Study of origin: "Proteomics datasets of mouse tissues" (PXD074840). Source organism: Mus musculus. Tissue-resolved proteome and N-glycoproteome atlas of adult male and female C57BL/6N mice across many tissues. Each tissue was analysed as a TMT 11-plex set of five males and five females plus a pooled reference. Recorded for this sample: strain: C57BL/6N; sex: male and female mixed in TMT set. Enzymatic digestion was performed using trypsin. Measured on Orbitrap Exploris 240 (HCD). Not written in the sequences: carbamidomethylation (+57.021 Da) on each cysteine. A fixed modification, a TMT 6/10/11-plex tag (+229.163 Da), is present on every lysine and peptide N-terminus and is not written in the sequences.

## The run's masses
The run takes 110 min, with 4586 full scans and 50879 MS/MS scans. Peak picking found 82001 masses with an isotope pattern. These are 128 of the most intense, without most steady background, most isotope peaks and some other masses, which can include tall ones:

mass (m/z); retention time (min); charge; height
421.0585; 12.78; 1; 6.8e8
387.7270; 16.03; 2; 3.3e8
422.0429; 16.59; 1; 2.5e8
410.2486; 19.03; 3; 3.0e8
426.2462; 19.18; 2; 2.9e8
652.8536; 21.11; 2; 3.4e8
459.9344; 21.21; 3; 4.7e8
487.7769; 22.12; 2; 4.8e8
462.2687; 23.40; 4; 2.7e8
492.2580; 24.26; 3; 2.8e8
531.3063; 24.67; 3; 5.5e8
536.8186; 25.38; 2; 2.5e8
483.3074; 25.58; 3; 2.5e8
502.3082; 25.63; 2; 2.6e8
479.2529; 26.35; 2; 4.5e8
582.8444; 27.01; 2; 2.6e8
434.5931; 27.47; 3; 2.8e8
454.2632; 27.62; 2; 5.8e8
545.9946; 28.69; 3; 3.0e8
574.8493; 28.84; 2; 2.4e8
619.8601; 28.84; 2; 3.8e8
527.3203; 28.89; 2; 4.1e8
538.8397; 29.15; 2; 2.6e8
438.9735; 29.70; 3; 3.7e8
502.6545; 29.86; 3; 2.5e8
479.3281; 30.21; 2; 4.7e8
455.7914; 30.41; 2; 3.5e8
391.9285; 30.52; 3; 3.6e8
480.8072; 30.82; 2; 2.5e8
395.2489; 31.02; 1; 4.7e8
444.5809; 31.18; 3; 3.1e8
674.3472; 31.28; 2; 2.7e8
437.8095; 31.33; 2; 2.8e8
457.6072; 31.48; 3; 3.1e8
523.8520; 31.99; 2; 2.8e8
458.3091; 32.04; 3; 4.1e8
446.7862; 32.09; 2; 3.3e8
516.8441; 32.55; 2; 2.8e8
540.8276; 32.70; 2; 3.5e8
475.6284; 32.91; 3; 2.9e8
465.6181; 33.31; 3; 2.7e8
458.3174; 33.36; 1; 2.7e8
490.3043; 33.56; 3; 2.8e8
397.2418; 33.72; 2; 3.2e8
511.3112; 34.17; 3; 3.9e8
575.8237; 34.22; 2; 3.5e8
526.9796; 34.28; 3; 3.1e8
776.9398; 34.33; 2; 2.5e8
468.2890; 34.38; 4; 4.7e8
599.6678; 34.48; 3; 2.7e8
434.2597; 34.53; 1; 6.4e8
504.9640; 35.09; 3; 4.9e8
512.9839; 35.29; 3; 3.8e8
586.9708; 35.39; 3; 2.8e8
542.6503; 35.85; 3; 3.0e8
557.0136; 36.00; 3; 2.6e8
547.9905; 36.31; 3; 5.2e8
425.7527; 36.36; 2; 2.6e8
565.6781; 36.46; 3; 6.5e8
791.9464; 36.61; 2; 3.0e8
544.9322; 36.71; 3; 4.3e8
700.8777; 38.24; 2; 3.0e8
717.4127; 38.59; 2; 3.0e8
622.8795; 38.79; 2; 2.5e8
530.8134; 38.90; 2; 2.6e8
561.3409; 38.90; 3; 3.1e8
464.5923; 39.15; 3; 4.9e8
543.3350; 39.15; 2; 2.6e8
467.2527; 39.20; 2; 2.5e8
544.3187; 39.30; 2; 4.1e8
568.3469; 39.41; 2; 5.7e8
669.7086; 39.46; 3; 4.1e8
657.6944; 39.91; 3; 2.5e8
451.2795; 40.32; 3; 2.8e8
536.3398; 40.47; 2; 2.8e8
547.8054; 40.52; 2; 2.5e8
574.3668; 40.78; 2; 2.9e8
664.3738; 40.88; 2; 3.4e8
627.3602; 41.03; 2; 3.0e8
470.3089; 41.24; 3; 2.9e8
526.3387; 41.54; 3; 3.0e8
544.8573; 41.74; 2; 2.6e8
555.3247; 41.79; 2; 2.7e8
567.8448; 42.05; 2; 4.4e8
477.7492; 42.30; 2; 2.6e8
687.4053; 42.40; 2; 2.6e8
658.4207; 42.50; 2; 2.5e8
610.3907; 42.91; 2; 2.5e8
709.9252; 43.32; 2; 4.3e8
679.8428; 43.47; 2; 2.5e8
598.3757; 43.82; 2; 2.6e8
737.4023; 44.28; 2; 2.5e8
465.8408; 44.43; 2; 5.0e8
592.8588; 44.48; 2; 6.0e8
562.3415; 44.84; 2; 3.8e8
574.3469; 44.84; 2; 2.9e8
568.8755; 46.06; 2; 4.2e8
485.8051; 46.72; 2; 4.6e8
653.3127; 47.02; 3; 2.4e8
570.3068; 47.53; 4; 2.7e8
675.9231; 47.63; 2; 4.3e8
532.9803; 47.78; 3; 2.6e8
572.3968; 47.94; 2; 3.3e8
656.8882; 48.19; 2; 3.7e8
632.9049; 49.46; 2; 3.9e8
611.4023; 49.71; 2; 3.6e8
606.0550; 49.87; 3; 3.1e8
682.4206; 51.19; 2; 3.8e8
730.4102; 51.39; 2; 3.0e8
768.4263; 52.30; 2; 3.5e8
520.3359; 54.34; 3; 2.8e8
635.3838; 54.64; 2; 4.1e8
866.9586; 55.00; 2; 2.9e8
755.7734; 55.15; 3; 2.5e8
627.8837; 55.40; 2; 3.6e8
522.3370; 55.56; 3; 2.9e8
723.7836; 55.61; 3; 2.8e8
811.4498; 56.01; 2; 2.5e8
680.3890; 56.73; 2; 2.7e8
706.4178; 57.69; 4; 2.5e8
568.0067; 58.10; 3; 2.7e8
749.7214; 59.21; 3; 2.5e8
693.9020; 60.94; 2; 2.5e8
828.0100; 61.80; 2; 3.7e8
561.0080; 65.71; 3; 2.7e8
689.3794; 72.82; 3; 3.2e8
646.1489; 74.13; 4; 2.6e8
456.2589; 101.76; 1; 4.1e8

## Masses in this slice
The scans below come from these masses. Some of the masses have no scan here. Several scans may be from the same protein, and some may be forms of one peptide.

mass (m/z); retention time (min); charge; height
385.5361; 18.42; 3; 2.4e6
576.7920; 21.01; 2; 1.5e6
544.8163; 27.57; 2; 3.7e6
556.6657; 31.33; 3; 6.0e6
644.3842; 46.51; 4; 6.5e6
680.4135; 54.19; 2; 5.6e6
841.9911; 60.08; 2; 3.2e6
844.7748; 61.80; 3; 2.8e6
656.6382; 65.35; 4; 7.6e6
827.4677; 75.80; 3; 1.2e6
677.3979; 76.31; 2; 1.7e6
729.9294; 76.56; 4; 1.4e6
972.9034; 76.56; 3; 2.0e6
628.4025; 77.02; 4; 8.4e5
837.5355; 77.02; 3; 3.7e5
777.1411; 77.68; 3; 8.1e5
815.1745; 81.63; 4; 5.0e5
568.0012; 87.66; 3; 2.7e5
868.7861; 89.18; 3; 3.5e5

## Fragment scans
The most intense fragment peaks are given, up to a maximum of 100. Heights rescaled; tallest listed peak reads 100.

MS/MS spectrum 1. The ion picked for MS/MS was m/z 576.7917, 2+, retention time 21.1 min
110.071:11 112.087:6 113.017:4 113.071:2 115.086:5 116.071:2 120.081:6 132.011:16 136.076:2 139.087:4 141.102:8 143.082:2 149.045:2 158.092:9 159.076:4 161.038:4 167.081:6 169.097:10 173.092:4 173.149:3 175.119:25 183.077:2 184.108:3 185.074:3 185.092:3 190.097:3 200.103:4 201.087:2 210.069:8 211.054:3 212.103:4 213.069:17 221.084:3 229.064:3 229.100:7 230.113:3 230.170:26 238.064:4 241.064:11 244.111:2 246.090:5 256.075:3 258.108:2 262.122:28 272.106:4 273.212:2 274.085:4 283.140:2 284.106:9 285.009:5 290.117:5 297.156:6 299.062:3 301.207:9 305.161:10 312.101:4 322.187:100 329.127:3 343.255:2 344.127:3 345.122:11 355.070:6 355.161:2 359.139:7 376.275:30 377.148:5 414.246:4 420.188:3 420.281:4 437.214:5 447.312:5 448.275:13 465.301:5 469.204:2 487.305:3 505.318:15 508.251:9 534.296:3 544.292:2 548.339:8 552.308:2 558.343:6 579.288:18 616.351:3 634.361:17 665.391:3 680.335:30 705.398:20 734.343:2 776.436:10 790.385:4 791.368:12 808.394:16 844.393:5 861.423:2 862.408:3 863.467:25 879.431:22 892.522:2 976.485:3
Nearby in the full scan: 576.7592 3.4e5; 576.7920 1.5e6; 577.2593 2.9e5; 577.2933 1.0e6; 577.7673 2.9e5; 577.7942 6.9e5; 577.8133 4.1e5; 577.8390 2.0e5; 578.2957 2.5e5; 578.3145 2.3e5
Interpreted peaks: no ion series assigned
Potential peptides: unidentified

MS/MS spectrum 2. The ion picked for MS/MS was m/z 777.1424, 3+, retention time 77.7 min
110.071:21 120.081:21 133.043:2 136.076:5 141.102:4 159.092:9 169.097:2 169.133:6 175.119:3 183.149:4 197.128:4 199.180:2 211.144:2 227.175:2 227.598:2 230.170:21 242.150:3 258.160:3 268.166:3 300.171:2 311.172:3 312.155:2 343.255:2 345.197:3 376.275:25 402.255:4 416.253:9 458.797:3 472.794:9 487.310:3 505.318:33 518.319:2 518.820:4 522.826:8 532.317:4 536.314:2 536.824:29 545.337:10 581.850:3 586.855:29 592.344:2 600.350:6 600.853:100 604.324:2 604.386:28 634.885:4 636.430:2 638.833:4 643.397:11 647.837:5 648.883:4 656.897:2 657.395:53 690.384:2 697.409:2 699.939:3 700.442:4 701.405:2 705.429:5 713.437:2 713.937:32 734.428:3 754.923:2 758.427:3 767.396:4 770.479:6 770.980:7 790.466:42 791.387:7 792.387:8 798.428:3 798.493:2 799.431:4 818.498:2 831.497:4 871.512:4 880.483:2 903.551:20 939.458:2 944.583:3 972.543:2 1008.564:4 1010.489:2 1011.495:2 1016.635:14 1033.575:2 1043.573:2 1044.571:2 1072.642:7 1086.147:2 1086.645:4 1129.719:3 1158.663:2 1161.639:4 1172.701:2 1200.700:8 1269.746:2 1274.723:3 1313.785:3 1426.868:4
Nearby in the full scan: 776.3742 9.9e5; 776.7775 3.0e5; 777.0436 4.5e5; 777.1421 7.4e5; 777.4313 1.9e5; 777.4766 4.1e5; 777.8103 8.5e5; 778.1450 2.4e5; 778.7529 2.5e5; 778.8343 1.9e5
Interpreted peaks:
159.092,imm(W)
199.180,int(IL-CO)
227.175,int(IL)
230.170,tag ion
242.150,int(LQ)
300.171,int(IW)
345.197,b1
376.275,y1
416.253,b3++
472.794,b4++
487.310,y2-H2O
505.318,y2
536.824,b5++
592.344,b6-NH3++
600.853,b6++
604.386,y3
648.883,b7-NH3++
657.395,b7++
705.429,b8-NH3++
713.937,b8++
770.479,b9++
770.980,b9++ isotope
790.466,y4
831.497,b3
903.551,y5
944.583,b4
1016.635,y6
1072.642,b5
1129.719,y7
1172.701,a6
1200.700,b6
1313.785,b7
1426.868,b8
Potential peptides: {"DKELQQILIWVEK": "confident"}
Protein: Cytochrome P450 4A14 (Cyp4a14, O35728)

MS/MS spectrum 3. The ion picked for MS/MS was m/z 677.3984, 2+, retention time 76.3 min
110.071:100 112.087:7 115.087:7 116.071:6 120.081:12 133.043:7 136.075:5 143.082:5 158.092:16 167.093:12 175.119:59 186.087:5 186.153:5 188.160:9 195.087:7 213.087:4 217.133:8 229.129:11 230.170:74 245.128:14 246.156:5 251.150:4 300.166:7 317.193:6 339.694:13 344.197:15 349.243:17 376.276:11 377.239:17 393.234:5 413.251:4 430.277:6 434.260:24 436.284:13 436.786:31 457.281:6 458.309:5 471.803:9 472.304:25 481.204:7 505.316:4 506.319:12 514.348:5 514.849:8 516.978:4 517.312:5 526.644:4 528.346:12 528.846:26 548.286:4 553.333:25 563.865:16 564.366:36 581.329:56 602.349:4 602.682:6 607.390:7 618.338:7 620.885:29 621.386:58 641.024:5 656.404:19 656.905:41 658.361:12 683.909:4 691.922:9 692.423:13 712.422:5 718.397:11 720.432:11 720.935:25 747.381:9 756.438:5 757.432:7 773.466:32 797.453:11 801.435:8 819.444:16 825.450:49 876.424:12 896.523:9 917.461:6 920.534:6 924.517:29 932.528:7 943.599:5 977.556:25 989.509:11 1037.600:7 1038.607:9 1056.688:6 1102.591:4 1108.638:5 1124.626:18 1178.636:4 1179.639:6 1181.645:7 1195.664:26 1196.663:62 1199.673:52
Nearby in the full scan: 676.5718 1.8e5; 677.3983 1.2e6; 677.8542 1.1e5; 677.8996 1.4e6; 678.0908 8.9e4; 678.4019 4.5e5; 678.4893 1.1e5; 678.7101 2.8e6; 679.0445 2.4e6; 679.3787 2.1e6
Interpreted peaks:
112.087,imm(R-NH3)
120.081,imm(F)
158.092,y1-NH3
175.119,y1
229.129,y2-NH3
230.170,tag ion
246.156,y2
300.166,y3-NH3
317.193,y3
344.197,int(PFV)
349.243,a1
377.239,b1
413.251,y4-NH3
430.277,y4
434.260,b2
457.281,int(PFVL)
553.333,a3
581.329,b3
756.438,y7-NH3
773.466,y7
797.453,a5
825.450,b5
896.523,a6
920.534,y8
924.517,b6
977.556,y9
1037.600,b7
1038.607,b7 isotope
1108.638,b8
Potential peptides: {"FGFPFVLAAR": "confident"}
Protein: 2-oxo-4-hydroxy-4-carboxy-5-ureidoimidazoline decarboxylase (Urad, Q283N4)

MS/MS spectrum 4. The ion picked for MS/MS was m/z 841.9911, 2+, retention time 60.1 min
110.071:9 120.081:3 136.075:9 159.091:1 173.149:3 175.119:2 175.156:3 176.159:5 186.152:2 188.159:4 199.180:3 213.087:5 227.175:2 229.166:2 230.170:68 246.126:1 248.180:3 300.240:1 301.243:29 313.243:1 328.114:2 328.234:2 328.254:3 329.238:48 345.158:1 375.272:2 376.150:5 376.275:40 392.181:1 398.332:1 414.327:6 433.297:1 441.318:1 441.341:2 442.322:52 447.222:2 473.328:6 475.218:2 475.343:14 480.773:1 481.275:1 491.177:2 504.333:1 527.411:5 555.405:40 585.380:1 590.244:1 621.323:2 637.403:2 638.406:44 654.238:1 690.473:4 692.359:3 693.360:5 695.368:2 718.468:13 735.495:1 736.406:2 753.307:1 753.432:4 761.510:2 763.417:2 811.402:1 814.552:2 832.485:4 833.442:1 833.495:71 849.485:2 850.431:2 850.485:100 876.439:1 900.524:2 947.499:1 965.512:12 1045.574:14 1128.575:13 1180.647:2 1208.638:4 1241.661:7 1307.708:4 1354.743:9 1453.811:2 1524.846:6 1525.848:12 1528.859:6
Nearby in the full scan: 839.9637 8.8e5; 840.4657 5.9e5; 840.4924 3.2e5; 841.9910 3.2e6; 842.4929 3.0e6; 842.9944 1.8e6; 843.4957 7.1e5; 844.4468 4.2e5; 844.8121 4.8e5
Interpreted peaks:
136.075,imm(Y)
199.180,int(LL-CO)
213.087,int(DP)
227.175,int(LL)
230.170,tag ion
301.243,a1
328.114,int(DPD)
329.238,b1
376.150,int(YDP)
376.275,y1
392.181,int(LYD)
414.327,a2
442.322,b2
475.218,int(PDYV)
475.343,y2
491.177,int(YDPD)
527.411,a3
555.405,b3
638.406,y3
690.473,a4
718.468,b4
736.406,y4-NH3
753.432,y4
833.495,b5
850.485,y5
947.499,y6-H2O
965.512,y6
1045.574,b7
1128.575,y7
1180.647,a8
1208.638,b8
1241.661,y8
1307.708,b9
1354.743,y9
Potential peptides: {"VLLYDPDYVK": "confident"}
Protein: Cytochrome P450 4A14 (Cyp4a14, O35728)

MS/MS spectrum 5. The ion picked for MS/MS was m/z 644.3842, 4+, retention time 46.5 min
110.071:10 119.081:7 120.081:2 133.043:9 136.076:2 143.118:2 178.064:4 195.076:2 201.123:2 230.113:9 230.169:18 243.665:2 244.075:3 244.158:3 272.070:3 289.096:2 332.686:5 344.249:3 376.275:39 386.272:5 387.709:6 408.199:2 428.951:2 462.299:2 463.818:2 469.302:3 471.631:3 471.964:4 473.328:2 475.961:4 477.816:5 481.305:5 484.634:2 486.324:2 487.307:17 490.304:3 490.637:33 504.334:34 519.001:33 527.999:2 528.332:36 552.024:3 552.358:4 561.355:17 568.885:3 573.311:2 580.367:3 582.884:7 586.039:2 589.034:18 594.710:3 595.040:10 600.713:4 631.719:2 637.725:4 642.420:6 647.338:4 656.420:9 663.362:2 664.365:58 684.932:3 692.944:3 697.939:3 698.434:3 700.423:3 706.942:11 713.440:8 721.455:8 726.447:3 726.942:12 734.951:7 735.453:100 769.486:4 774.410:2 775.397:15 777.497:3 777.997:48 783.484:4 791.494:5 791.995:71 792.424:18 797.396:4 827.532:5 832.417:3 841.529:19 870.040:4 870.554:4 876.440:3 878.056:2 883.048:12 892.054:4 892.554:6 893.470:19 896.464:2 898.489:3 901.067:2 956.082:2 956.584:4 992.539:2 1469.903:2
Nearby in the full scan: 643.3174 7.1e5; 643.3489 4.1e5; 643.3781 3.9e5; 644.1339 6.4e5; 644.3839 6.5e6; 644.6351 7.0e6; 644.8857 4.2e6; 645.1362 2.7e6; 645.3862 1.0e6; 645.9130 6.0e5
Interpreted peaks:
120.081,imm(F)
133.043,imm(C(cam))
201.123,int(VT)
230.113,int(TQ)
230.169,tag ion
244.158,y2-NH3++
289.096,int(QC)
332.686,y3++
376.275,y1
386.272,b1
469.302,b4-NH3++
471.631,b8+++
471.964,b8+++ isotope
477.816,b4++
486.324,y2-H2O
487.307,y2-NH3
490.637,b9+++
504.334,y2
528.332,b10+++
561.355,b11+++
573.311,y8-NH3++
582.884,b6++
595.040,b12+++
637.725,b13+++
647.338,y3-NH3
656.420,b7++
664.365,y3
697.939,b8-H2O++
698.434,b8-NH3++
706.942,b8++
726.447,b9-H2O++
726.942,b9-NH3++
735.453,b9++
774.410,y4-H2O
775.397,y4-NH3
783.484,b10-NH3++
791.995,b10++
792.424,y4
841.529,b11++
876.440,y5-NH3
883.048,b12-H2O++
892.054,b12++
892.554,b12++ isotope
893.470,y5
956.082,b13++
956.584,b13++ isotope
992.539,y6
1469.903,b9
Potential peptides: {"RPNKPLFTGLVTQCQK": "confident"}
Protein: NAD(P)H-hydrate epimerase (Naxe, Q8K4Z3)

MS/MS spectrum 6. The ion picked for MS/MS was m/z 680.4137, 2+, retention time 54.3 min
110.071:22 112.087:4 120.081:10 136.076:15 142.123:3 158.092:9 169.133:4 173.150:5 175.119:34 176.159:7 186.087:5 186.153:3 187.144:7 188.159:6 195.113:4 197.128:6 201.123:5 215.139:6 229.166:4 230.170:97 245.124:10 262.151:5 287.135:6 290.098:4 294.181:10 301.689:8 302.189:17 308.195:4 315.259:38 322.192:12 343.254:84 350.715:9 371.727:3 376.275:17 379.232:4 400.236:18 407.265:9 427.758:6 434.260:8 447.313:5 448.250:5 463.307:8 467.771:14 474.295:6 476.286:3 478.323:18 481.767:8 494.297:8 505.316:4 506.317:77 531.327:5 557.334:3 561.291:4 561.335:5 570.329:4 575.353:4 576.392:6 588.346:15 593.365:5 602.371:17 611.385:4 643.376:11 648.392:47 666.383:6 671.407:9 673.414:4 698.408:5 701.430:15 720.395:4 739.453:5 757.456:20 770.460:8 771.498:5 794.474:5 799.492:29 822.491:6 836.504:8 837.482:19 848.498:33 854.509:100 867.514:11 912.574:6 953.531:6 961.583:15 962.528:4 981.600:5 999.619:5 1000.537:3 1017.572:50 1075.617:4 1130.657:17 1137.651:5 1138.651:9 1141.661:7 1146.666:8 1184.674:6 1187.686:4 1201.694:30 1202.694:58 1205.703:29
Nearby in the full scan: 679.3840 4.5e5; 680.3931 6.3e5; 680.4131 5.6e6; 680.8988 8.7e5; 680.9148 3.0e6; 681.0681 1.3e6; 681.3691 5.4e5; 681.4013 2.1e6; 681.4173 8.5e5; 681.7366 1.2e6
Interpreted peaks:
112.087,imm(R-NH3)
136.076,imm(Y)
158.092,y1-NH3
169.133,int(PV-CO)
175.119,y1
195.113,int(PP)
197.128,int(PV)
201.123,int(IS)
230.170,tag ion
245.124,y2-NH3
262.151,y2
294.181,int(PPV)
315.259,a1
322.192,y6-NH3++
343.254,b1
379.232,y7++
407.265,int(PPVI)
427.758,y8++
448.250,y4
478.323,a2
494.297,int(PPVIS)
506.317,b2
561.335,y5
593.365,int(PPVISV)
643.376,y6-NH3
671.407,precursor-H2O++
757.456,y7
771.498,a5
799.492,b5
836.504,y8-H2O
837.482,y8-NH3
854.509,y8
912.574,b6
981.600,b7-H2O
1000.537,y9-NH3
1017.572,y9
Potential peptides: {"LYPPVISVSR": "confident"}
Protein: Cytochrome P450 4A14 (Cyp4a14, O35728)

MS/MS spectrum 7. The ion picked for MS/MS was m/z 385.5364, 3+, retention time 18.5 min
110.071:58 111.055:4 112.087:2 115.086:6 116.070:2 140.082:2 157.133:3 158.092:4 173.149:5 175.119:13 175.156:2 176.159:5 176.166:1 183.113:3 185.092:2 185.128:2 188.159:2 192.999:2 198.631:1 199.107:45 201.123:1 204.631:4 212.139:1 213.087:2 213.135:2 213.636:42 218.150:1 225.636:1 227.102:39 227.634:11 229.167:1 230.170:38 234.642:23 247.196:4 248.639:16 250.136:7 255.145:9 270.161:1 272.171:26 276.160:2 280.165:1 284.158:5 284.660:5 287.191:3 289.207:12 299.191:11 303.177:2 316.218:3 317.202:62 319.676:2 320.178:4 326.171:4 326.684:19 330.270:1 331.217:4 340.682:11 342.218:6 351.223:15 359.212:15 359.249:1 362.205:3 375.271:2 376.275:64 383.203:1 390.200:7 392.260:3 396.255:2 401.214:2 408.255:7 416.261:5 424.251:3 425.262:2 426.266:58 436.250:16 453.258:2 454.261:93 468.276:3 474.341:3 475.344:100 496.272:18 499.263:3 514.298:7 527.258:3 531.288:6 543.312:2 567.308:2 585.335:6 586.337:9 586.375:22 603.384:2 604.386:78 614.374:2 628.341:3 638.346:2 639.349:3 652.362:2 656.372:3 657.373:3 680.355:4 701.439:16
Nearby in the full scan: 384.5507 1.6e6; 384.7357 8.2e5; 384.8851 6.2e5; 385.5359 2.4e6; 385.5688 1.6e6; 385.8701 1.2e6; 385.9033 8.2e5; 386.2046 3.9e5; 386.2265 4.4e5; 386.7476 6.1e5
Interpreted peaks:
110.071,imm(H)
112.087,imm(R-NH3)
158.092,y1-NH3
175.119,y1
230.170,tag ion
303.177,y3
362.205,a1
383.203,y7++
390.200,b1
416.261,y4
499.263,a2
527.258,b2
531.288,y5
628.341,y6
Potential peptides: {"CHPDLAGR": "probable"}
Protein: 2-oxo-4-hydroxy-4-carboxy-5-ureidoimidazoline decarboxylase (Urad, Q283N4)
Another precursor seems to contribute: EHAALEPR/3 at m/z 384.55, with y2 272.171, y3 401.214, b2 496.272, y4 514.298, b3 567.308, y5 585.335, b4 638.346, y6 656.372

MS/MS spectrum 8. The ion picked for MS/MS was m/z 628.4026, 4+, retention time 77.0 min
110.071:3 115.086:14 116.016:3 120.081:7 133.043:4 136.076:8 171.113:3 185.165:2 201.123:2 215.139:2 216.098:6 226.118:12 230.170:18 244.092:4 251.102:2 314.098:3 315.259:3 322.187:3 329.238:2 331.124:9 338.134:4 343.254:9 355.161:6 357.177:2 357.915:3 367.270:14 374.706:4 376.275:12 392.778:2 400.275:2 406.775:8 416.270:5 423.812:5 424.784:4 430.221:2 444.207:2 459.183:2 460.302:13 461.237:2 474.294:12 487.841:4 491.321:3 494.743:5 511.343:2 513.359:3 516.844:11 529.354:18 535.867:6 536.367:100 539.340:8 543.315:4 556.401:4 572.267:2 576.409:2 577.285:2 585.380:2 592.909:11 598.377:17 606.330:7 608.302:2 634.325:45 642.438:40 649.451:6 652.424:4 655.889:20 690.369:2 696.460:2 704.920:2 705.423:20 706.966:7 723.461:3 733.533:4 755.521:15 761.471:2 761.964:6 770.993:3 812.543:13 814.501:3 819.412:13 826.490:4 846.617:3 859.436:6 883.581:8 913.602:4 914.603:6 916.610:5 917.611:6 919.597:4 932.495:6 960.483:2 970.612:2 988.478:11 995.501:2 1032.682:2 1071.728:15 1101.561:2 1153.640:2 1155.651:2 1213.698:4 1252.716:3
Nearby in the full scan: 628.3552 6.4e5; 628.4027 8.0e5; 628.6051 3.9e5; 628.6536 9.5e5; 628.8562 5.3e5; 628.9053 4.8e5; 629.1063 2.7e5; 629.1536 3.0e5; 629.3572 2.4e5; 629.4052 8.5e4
Interpreted peaks:
171.113,int(IG)
201.123,int(SI)
216.098,int(SQ)
226.118,int(PQ)
230.170,tag ion
244.092,int(QD)
329.238,b1
331.124,int(SQD)
357.177,int(QDL)
357.915,y5+++
367.270,y2++
376.275,y1
416.270,b2
423.812,y3++
444.207,int(SQDL)
487.841,y4++
511.343,b3-H2O
529.354,b3
536.367,y5++
592.909,y6++
642.438,b4
649.451,y7++
696.460,int(PQLK)
706.966,y8++
733.533,y2
755.521,b5
770.993,y9++
812.543,b6
846.617,y3
883.581,b7
970.612,b8
1071.728,y5
1213.698,b10
Potential peptides: {"VSILIGASQDLIPQLKK": "confident"}
Protein: Catechol O-methyltransferase (Comt, O88587)
Another precursor seems to contribute: LMCPQEIVDYIADKK/4 at m/z 628.35, with b2 474.294, b3 634.325, b5 859.436, y4 919.597, b6 988.478, y5 1032.682, b7 1101.561

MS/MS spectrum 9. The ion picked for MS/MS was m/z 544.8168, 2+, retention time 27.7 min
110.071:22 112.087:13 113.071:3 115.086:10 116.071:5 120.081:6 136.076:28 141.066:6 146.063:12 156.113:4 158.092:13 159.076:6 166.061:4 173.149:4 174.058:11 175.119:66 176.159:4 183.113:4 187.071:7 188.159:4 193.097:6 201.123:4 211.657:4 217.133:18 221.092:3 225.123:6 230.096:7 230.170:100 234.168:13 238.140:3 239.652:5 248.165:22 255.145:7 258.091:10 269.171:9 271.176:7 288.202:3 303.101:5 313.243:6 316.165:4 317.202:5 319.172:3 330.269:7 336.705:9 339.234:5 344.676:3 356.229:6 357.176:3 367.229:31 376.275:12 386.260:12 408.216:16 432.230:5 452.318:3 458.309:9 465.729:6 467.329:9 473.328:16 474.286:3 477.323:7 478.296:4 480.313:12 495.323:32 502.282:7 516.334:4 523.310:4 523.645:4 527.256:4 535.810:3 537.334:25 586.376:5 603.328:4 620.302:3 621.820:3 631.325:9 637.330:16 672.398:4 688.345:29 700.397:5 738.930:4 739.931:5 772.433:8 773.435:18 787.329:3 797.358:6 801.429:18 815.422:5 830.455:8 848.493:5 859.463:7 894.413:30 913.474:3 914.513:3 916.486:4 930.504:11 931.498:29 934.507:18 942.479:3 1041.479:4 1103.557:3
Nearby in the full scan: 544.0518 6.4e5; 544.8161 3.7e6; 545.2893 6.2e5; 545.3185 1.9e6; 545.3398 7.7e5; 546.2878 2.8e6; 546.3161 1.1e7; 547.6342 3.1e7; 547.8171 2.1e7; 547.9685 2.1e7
Interpreted peaks:
112.087,imm(R-NH3)
158.092,y1-NH3
175.119,y1
230.170,tag ion
271.176,y2-NH3
288.202,y2
317.202,b1
458.309,y4
474.286,a3
502.282,b3
535.810,precursor-H2O++
603.328,a4
631.325,b4
688.345,b5
772.433,y7
773.435,a6
801.429,b6
914.513,b7
Potential peptides: {"SGQEGILR": "confident"}
Protein: 2-oxo-4-hydroxy-4-carboxy-5-ureidoimidazoline decarboxylase (Urad, Q283N4)

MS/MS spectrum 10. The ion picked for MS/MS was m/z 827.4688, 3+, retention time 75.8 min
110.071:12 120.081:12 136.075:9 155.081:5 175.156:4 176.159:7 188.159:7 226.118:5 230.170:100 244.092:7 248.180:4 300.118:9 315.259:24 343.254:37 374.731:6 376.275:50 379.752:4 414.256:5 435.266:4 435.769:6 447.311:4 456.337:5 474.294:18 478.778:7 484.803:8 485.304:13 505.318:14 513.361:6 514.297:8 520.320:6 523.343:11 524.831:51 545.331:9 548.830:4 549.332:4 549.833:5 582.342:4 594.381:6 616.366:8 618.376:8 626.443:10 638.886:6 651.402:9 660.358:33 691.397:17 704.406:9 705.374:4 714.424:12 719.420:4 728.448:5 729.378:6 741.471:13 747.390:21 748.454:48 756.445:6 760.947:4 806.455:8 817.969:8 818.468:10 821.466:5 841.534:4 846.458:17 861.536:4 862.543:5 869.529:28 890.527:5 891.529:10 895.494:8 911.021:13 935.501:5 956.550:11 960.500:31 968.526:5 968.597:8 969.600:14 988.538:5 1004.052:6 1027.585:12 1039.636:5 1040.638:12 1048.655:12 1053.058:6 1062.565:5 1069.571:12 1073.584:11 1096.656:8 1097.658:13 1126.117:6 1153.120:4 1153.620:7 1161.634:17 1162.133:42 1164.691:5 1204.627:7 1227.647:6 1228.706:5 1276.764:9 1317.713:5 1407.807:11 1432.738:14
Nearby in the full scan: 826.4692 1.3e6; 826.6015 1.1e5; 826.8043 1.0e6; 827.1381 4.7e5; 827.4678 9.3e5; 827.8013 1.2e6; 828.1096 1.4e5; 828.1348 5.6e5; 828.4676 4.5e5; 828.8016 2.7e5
Interpreted peaks:
230.170,tag ion
315.259,a1
343.254,b1
376.275,y1
474.294,b2
505.318,y2
524.831,y4++
545.331,b3
582.342,y5++
638.886,y6++
660.358,b4
691.397,y3
704.406,y7++
729.378,b5-H2O
747.390,b5
760.947,y8++
817.969,y9++
818.468,a6
821.466,precursor-H2O+++
846.458,b6
895.494,b12++
911.021,y11++
960.500,b7
968.526,y12++
988.538,b13++
1004.052,y13++
1048.655,y4
1053.058,b14++
1069.571,y14++
1073.584,b8
1204.627,b9
1276.764,y6
1317.713,b10
1407.807,y7
1432.738,b11
Potential peptides: {"IMADSVNIMLDKWEK": "confident"}
Protein: Cytochrome P450 4A14 (Cyp4a14, O35728)
Another precursor seems to contribute: IIGLDQVAGMSETALPGAFK/3 at m/z 826.13, with b2 456.337, b3 513.361, y2 523.343, y3 594.381, b4 626.443, y4 651.402, b5 741.471, y5 748.454, y6 861.536, b6 869.529, b7 968.597, b8 1039.636, b9 1096.656

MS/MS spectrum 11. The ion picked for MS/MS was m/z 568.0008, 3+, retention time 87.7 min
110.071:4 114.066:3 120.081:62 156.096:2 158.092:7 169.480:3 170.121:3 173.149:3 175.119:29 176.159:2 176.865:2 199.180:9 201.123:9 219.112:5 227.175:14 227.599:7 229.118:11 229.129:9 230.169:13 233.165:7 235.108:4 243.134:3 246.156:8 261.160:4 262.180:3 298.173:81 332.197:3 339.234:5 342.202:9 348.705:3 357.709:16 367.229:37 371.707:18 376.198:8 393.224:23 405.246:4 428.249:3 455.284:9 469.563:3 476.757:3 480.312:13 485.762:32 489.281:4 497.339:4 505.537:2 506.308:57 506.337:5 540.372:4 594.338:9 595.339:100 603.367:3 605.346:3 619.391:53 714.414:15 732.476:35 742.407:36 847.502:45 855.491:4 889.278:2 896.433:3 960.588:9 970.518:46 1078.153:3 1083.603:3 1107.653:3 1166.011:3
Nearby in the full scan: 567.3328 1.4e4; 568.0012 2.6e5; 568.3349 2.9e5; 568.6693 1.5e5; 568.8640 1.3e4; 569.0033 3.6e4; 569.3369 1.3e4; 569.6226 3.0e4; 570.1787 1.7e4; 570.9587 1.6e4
Interpreted peaks:
110.071,imm(H)
120.081,imm(F)
158.092,y1-NH3
175.119,y1
199.180,int(IL-CO)
201.123,int(LD-CO)
219.112,int(FA)
227.175,int(IL)
229.118,int(LD)
229.129,y2-NH3
230.169,tag ion
233.165,int(FL-CO)
246.156,y2
261.160,int(FL)
298.173,b3++
332.197,int(LFA)
339.234,a1
342.202,int(LDI)
367.229,b1
371.707,b4++
376.198,y3-NH3
393.224,y3
428.249,b5++
455.284,int(LDIL)
476.757,b6-H2O++
480.312,b2
485.762,b6++
489.281,y4-NH3
506.308,y4
595.339,b3
619.391,y5
714.414,a4
732.476,y6
742.407,b4
847.502,y7
855.491,b5
960.588,y8
970.518,b6
1083.603,b7
1107.653,y9
Potential peptides: {"HLDFLDILLFAR": "confident"}
Protein: Cytochrome P450 4A14 (Cyp4a14, O35728)

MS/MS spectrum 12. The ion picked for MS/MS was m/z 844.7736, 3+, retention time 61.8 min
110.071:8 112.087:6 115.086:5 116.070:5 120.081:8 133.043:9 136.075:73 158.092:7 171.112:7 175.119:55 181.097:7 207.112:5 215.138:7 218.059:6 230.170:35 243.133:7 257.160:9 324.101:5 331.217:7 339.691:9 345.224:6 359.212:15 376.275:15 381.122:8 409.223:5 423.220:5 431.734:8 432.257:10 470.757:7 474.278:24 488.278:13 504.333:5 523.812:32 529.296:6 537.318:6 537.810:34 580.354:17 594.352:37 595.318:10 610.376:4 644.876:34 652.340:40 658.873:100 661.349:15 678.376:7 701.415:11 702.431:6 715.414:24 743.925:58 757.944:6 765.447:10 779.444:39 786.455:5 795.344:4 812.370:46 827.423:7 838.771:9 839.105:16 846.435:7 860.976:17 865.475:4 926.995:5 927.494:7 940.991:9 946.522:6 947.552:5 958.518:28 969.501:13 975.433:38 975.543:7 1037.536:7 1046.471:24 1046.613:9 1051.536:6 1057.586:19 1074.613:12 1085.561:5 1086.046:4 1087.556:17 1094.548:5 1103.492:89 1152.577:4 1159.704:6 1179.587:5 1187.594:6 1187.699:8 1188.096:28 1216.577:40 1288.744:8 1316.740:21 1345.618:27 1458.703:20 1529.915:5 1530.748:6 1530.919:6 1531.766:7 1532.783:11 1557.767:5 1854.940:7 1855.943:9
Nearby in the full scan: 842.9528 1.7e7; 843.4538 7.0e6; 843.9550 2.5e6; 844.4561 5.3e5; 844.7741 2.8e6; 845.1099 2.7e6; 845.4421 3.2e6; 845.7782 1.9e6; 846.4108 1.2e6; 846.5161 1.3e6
Interpreted peaks:
112.087,imm(R-NH3)
133.043,imm(C(cam))
136.075,imm(Y)
158.092,y1-NH3
171.112,int(LG)
175.119,y1
215.138,int(LE-CO)
218.059,int(CG)
230.170,tag ion
243.133,int(LE)
257.160,y2-NH3
324.101,int(YC)
331.217,a1
339.691,b3++
345.224,y3
359.212,b1
381.122,int(YCG)
423.220,b5-NH3++
431.734,b5++
432.257,y4
488.278,b6++
529.296,b7-NH3++
537.810,b7++
594.352,b8++
595.318,y5
652.340,y6
658.873,b9++
661.349,b3-NH3
678.376,b3
715.414,b10++
743.925,b11++
779.444,b12++
795.344,y7-NH3
812.370,y7
827.423,y15-NH3++
838.771,precursor-H2O+++
839.105,precursor-NH3+++
860.976,b13++
940.991,b14++
947.552,a6
958.518,b6-NH3
969.501,b15++
975.433,y8
975.543,b6
1046.471,y9
1046.613,a7
1057.586,b7-NH3
1074.613,b7
1087.556,y19++
1094.548,b17++
1103.492,y10
1159.704,a8
1187.699,b8
1216.577,y11
1288.744,a9
1316.740,b9
1345.618,y12
1458.703,y13
1557.767,y14
1854.940,y17
1855.943,y17 isotope
Potential peptides: {"EYRPSLVLELGAYCGYSAVR": "confident"}
Protein: Catechol O-methyltransferase (Comt, O88587)

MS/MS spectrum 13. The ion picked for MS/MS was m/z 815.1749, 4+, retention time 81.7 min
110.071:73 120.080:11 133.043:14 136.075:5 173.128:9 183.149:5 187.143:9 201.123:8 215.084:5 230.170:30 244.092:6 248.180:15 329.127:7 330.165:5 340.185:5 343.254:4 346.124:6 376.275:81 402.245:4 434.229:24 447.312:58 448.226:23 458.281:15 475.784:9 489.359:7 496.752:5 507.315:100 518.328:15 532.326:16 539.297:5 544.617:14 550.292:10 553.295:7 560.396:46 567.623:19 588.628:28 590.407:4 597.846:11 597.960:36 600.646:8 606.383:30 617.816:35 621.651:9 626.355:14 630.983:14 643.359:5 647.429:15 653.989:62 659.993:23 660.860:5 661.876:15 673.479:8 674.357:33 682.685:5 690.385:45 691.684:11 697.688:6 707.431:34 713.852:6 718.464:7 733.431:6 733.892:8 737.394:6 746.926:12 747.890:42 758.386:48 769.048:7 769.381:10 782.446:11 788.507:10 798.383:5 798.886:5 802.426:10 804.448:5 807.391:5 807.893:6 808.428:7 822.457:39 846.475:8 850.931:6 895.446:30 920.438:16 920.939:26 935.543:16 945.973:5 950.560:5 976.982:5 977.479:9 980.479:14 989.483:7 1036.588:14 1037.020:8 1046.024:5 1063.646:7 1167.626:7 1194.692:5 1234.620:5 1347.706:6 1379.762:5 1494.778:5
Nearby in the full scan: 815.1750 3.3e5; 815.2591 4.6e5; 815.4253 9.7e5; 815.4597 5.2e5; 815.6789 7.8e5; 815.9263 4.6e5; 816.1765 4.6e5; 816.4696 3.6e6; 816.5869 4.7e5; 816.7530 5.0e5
Interpreted peaks:
110.071,imm(H)
120.080,imm(F)
133.043,imm(C(cam))
173.128,int(SL-CO)
201.123,int(SL)
230.170,tag ion
244.092,int(QD)
330.165,int(TLD)
340.185,int(PLE)
343.254,b1
376.275,y1
448.226,b6++
458.281,b2
496.752,b7++
507.315,y2
544.617,b12+++
553.295,b8++
597.960,b13+++
606.383,y3
617.816,b9++
630.983,b14+++
643.359,b4
659.993,b15+++
674.357,b10++
697.688,b16+++
707.431,y4
737.394,int(PLEIFH)
747.890,b11++
758.386,b5
804.448,y5-H2O
822.457,y5
895.446,b6
935.543,y6
945.973,b14++
980.479,b15-H2O++
989.483,b15++
1036.588,y7
1037.020,b16-H2O++
1046.024,b16++
1167.626,y8
1234.620,b9
1347.706,b10
1494.778,b11
Potential peptides: {"LDGQDHPLEIFHCVSLMTLDTVMK": "confident"}
Protein: Cytochrome P450 4A14 (Cyp4a14, O35728)

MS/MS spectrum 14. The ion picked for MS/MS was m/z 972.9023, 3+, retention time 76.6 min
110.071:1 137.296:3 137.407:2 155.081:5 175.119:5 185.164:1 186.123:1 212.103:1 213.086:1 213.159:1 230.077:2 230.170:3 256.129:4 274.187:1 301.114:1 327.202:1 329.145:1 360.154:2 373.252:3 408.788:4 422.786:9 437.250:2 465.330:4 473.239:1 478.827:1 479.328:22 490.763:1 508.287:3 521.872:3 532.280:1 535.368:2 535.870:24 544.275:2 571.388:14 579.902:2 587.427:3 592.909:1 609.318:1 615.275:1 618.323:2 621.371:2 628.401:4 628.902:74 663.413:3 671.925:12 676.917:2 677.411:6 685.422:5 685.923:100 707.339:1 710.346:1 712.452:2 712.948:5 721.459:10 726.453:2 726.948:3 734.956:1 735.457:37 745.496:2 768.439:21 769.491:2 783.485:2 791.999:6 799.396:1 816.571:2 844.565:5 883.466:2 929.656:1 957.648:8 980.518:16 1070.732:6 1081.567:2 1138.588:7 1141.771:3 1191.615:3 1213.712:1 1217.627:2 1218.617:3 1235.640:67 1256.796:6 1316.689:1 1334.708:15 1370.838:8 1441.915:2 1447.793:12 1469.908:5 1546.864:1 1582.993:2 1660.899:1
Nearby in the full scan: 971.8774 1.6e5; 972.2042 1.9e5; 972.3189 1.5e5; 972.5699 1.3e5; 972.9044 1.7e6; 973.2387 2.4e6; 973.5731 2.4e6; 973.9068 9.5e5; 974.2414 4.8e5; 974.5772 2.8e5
Interpreted peaks:
155.081,int(PG)
175.119,y1
185.164,int(VL-CO)
213.086,int(PD)
213.159,int(VL)
230.077,int(DN)
230.170,tag ion
256.129,int(PGT)
274.187,y2
301.114,int(ADN)
327.202,int(NVI)
329.145,int(DNV)
360.154,int(PDF)
373.252,b3++
422.786,b4++
437.250,y3
473.239,int(PDFL)
479.328,b5++
490.763,y8++
508.287,y4
532.280,y9-H2O++
535.870,b6++
544.275,int(PDFLA)
571.388,b7++
587.427,b1
609.318,y11-H2O++
615.275,int(PGTPDF)
618.323,y11++
621.371,y5
628.902,b8++
676.917,b9-H2O++
677.411,b9-NH3++
685.923,b9++
707.339,int(PDFLAY)
726.453,b10-H2O++
726.948,b10-NH3++
735.457,b10++
745.496,b3
768.439,y6
783.485,b11-NH3++
791.999,b11++
816.571,a4
844.565,b4
883.466,y7
929.656,a5
957.648,b5
980.518,y8
1070.732,b6
1081.567,y9
1138.588,y10
1141.771,b7
1217.627,y11-H2O
1218.617,y11-NH3
1235.640,y11
1256.796,b8
1316.689,y12-H2O
1334.708,y12
1370.838,b9
1441.915,a10
1447.793,y13
1469.908,b10
1546.864,y14
1582.993,b11
1660.899,y15
Potential peptides: {"KGTVLLADNVIVPGTPDFLAYVR": "confident"}
Protein: Catechol O-methyltransferase (Comt, O88587)

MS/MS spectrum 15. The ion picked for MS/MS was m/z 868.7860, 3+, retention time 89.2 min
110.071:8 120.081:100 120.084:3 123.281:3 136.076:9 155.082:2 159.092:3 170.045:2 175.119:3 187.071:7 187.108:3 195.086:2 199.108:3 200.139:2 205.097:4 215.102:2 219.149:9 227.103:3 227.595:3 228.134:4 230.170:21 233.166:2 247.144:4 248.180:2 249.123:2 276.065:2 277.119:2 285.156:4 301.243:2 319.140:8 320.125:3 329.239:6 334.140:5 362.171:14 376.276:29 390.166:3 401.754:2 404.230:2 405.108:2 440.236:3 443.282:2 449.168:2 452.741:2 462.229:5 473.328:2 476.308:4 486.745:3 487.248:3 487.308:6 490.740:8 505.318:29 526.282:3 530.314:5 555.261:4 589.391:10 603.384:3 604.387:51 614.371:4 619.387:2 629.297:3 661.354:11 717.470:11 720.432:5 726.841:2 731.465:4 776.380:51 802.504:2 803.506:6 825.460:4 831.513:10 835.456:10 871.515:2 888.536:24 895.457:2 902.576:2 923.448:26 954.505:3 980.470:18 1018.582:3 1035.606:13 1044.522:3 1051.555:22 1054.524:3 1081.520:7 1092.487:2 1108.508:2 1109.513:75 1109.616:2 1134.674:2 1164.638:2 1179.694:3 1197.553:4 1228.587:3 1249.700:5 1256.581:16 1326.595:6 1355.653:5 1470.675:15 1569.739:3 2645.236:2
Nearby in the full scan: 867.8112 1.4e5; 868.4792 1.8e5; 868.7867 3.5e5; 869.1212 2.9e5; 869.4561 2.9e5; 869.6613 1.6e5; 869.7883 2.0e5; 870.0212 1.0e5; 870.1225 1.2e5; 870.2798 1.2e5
Interpreted peaks:
120.081,imm(F)
187.071,int(GE)
187.108,int(VD-CO)
200.139,int(NI-CO)
205.097,int(FG)
215.102,int(VD)
219.149,int(FV-CO)
228.134,int(NI)
230.170,tag ion
247.144,int(FV)
249.123,int(EF-CO)
277.119,int(EF)
285.156,int(GNI)
301.243,a1
319.140,int(FGN)
320.125,int(DFG)
329.239,b1
334.140,int(FGE)
362.171,int(FVD)
376.276,y1
443.282,b2
449.168,int(DFGE)
487.308,y2-H2O
505.318,y2
530.314,b3
604.387,y3
661.354,b4
717.470,y4
776.380,b5
831.513,y5
871.515,y6-NH3
888.536,y6
895.457,a6
923.448,b6
980.470,b7
1018.582,y7-NH3
1035.606,y7
1081.520,a8
1092.487,b8-NH3
1109.513,b8
1134.674,y8
1228.587,a9
1249.700,y9
1256.581,b9
1355.653,b10
1470.675,b11
1569.739,b12
Potential peptides: {"VNSMDFGEFVDVFGNIVEK": "confident"}
Protein: 2-oxo-4-hydroxy-4-carboxy-5-ureidoimidazoline decarboxylase (Urad, Q283N4)
Another precursor seems to contribute: VFIMDSCDELIPEYLNFIR/3 at m/z 868.44, with y1 175.119, b2 476.308, b3 589.391, b4 720.432, y6 825.460, b5 835.456, y7 954.505, y8 1051.555, y9 1164.638, b8 1197.553, b9 1326.595

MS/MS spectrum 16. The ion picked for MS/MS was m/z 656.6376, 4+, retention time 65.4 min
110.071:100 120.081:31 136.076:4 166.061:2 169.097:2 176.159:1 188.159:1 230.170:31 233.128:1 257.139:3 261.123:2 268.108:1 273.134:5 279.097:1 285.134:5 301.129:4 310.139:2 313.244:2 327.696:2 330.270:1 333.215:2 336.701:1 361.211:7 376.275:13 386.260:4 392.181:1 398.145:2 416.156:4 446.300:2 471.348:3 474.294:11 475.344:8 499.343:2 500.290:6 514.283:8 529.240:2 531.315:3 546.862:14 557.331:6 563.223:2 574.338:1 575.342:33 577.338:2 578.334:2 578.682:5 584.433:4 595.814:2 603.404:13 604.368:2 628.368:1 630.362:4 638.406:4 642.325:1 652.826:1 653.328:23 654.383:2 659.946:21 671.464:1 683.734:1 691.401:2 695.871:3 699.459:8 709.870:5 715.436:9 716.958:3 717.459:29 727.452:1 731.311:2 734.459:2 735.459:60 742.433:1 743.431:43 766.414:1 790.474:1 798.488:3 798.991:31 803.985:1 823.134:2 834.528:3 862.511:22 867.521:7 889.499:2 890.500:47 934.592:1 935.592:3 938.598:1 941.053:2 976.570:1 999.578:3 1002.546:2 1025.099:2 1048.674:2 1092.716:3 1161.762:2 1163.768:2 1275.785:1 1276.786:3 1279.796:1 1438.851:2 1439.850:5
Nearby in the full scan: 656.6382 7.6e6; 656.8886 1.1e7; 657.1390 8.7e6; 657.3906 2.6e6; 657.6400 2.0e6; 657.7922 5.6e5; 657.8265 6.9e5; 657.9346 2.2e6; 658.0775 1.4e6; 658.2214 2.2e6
Interpreted peaks:
110.071,imm(H)
120.081,imm(F)
136.076,imm(Y)
169.097,int(PA)
230.170,tag ion
233.128,int(PY-CO)
257.139,int(FH-CO)
261.123,int(PY)
273.134,int(HY-CO)
279.097,int(YD)
285.134,int(FH)
301.129,int(HY)
333.215,a1
361.211,b1
376.275,y1
392.181,int(YDI)
416.156,int(HYD)
446.300,a2
471.348,int(LK)
474.294,b2
475.344,y2
514.283,b7++
529.240,int(HYDI)
546.862,y5++
557.331,b3-H2O
563.223,int(FHYD)
575.342,b3
578.682,y10+++
584.433,int(ILK)
595.814,b8++
603.404,y6++
630.362,b12+++
638.406,y3
653.328,b9++
654.383,b4-H2O
659.946,y7++
683.734,y13+++
699.459,int(DILK)
709.870,b10++
715.436,a5
717.459,y8++
731.311,int(PAFHYD)
735.459,y4
743.431,b5
766.414,b11++
790.474,y9-NH3++
798.991,y9++
867.521,y10++
890.500,b6
941.053,y11++
976.570,y12++
1025.099,y13++
1092.716,y5
Potential peptides: {"MLTPAFHYDILKPYVK": "confident"}
Protein: Cytochrome P450 4A14 (Cyp4a14, O35728) (or a close relative)

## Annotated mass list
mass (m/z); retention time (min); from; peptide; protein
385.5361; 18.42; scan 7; CHPDLAGR; Urad
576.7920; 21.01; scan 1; unknown; -
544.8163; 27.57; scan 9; SGQEGILR; Urad
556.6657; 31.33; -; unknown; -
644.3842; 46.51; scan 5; RPNKPLFTGLVTQCQK; Naxe
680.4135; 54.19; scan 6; LYPPVISVSR; Cyp4a14
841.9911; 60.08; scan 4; VLLYDPDYVK; Cyp4a14
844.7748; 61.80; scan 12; EYRPSLVLELGAYCGYSAVR; Comt
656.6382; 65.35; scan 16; MLTPAFHYDILKPYVK; Cyp4a14 (or a close relative)
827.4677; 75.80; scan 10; IMADSVNIMLDKWEK; Cyp4a14
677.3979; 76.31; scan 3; FGFPFVLAAR; Urad
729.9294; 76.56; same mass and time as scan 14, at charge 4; KGTVLLADNVIVPGTPDFLAYVR; Comt
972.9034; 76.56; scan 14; KGTVLLADNVIVPGTPDFLAYVR; Comt
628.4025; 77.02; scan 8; VSILIGASQDLIPQLKK; Comt
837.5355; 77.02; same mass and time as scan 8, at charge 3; VSILIGASQDLIPQLKK; Comt
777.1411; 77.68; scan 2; DKELQQILIWVEK; Cyp4a14
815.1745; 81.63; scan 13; LDGQDHPLEIFHCVSLMTLDTVMK; Cyp4a14
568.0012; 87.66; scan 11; HLDFLDILLFAR; Cyp4a14
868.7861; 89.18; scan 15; VNSMDFGEFVDVFGNIVEK; Urad

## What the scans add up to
- Scans 2, 4, 6, 10, 11, 13 and 16: 7 peptides of Cytochrome P450 4A14 (Cyp4a14, O35728). These scans cover residues 66-78, 94-103, 142-196, 285-296 and 379-388 of its 507 residues. 1 of the peptides could also come from a close relative.
- Scans 3, 7, 9 and 15: 4 peptides of 2-oxo-4-hydroxy-4-carboxy-5-ureidoimidazoline decarboxylase (Urad, Q283N4). These scans cover residues 6-24, 58-73 and 115-124 of its 178 residues.
- Scans 8, 12 and 14: 3 peptides of Catechol O-methyltransferase (Comt, O88587). These scans cover residues 99-118, 155-171 and 205-227 of its 265 residues.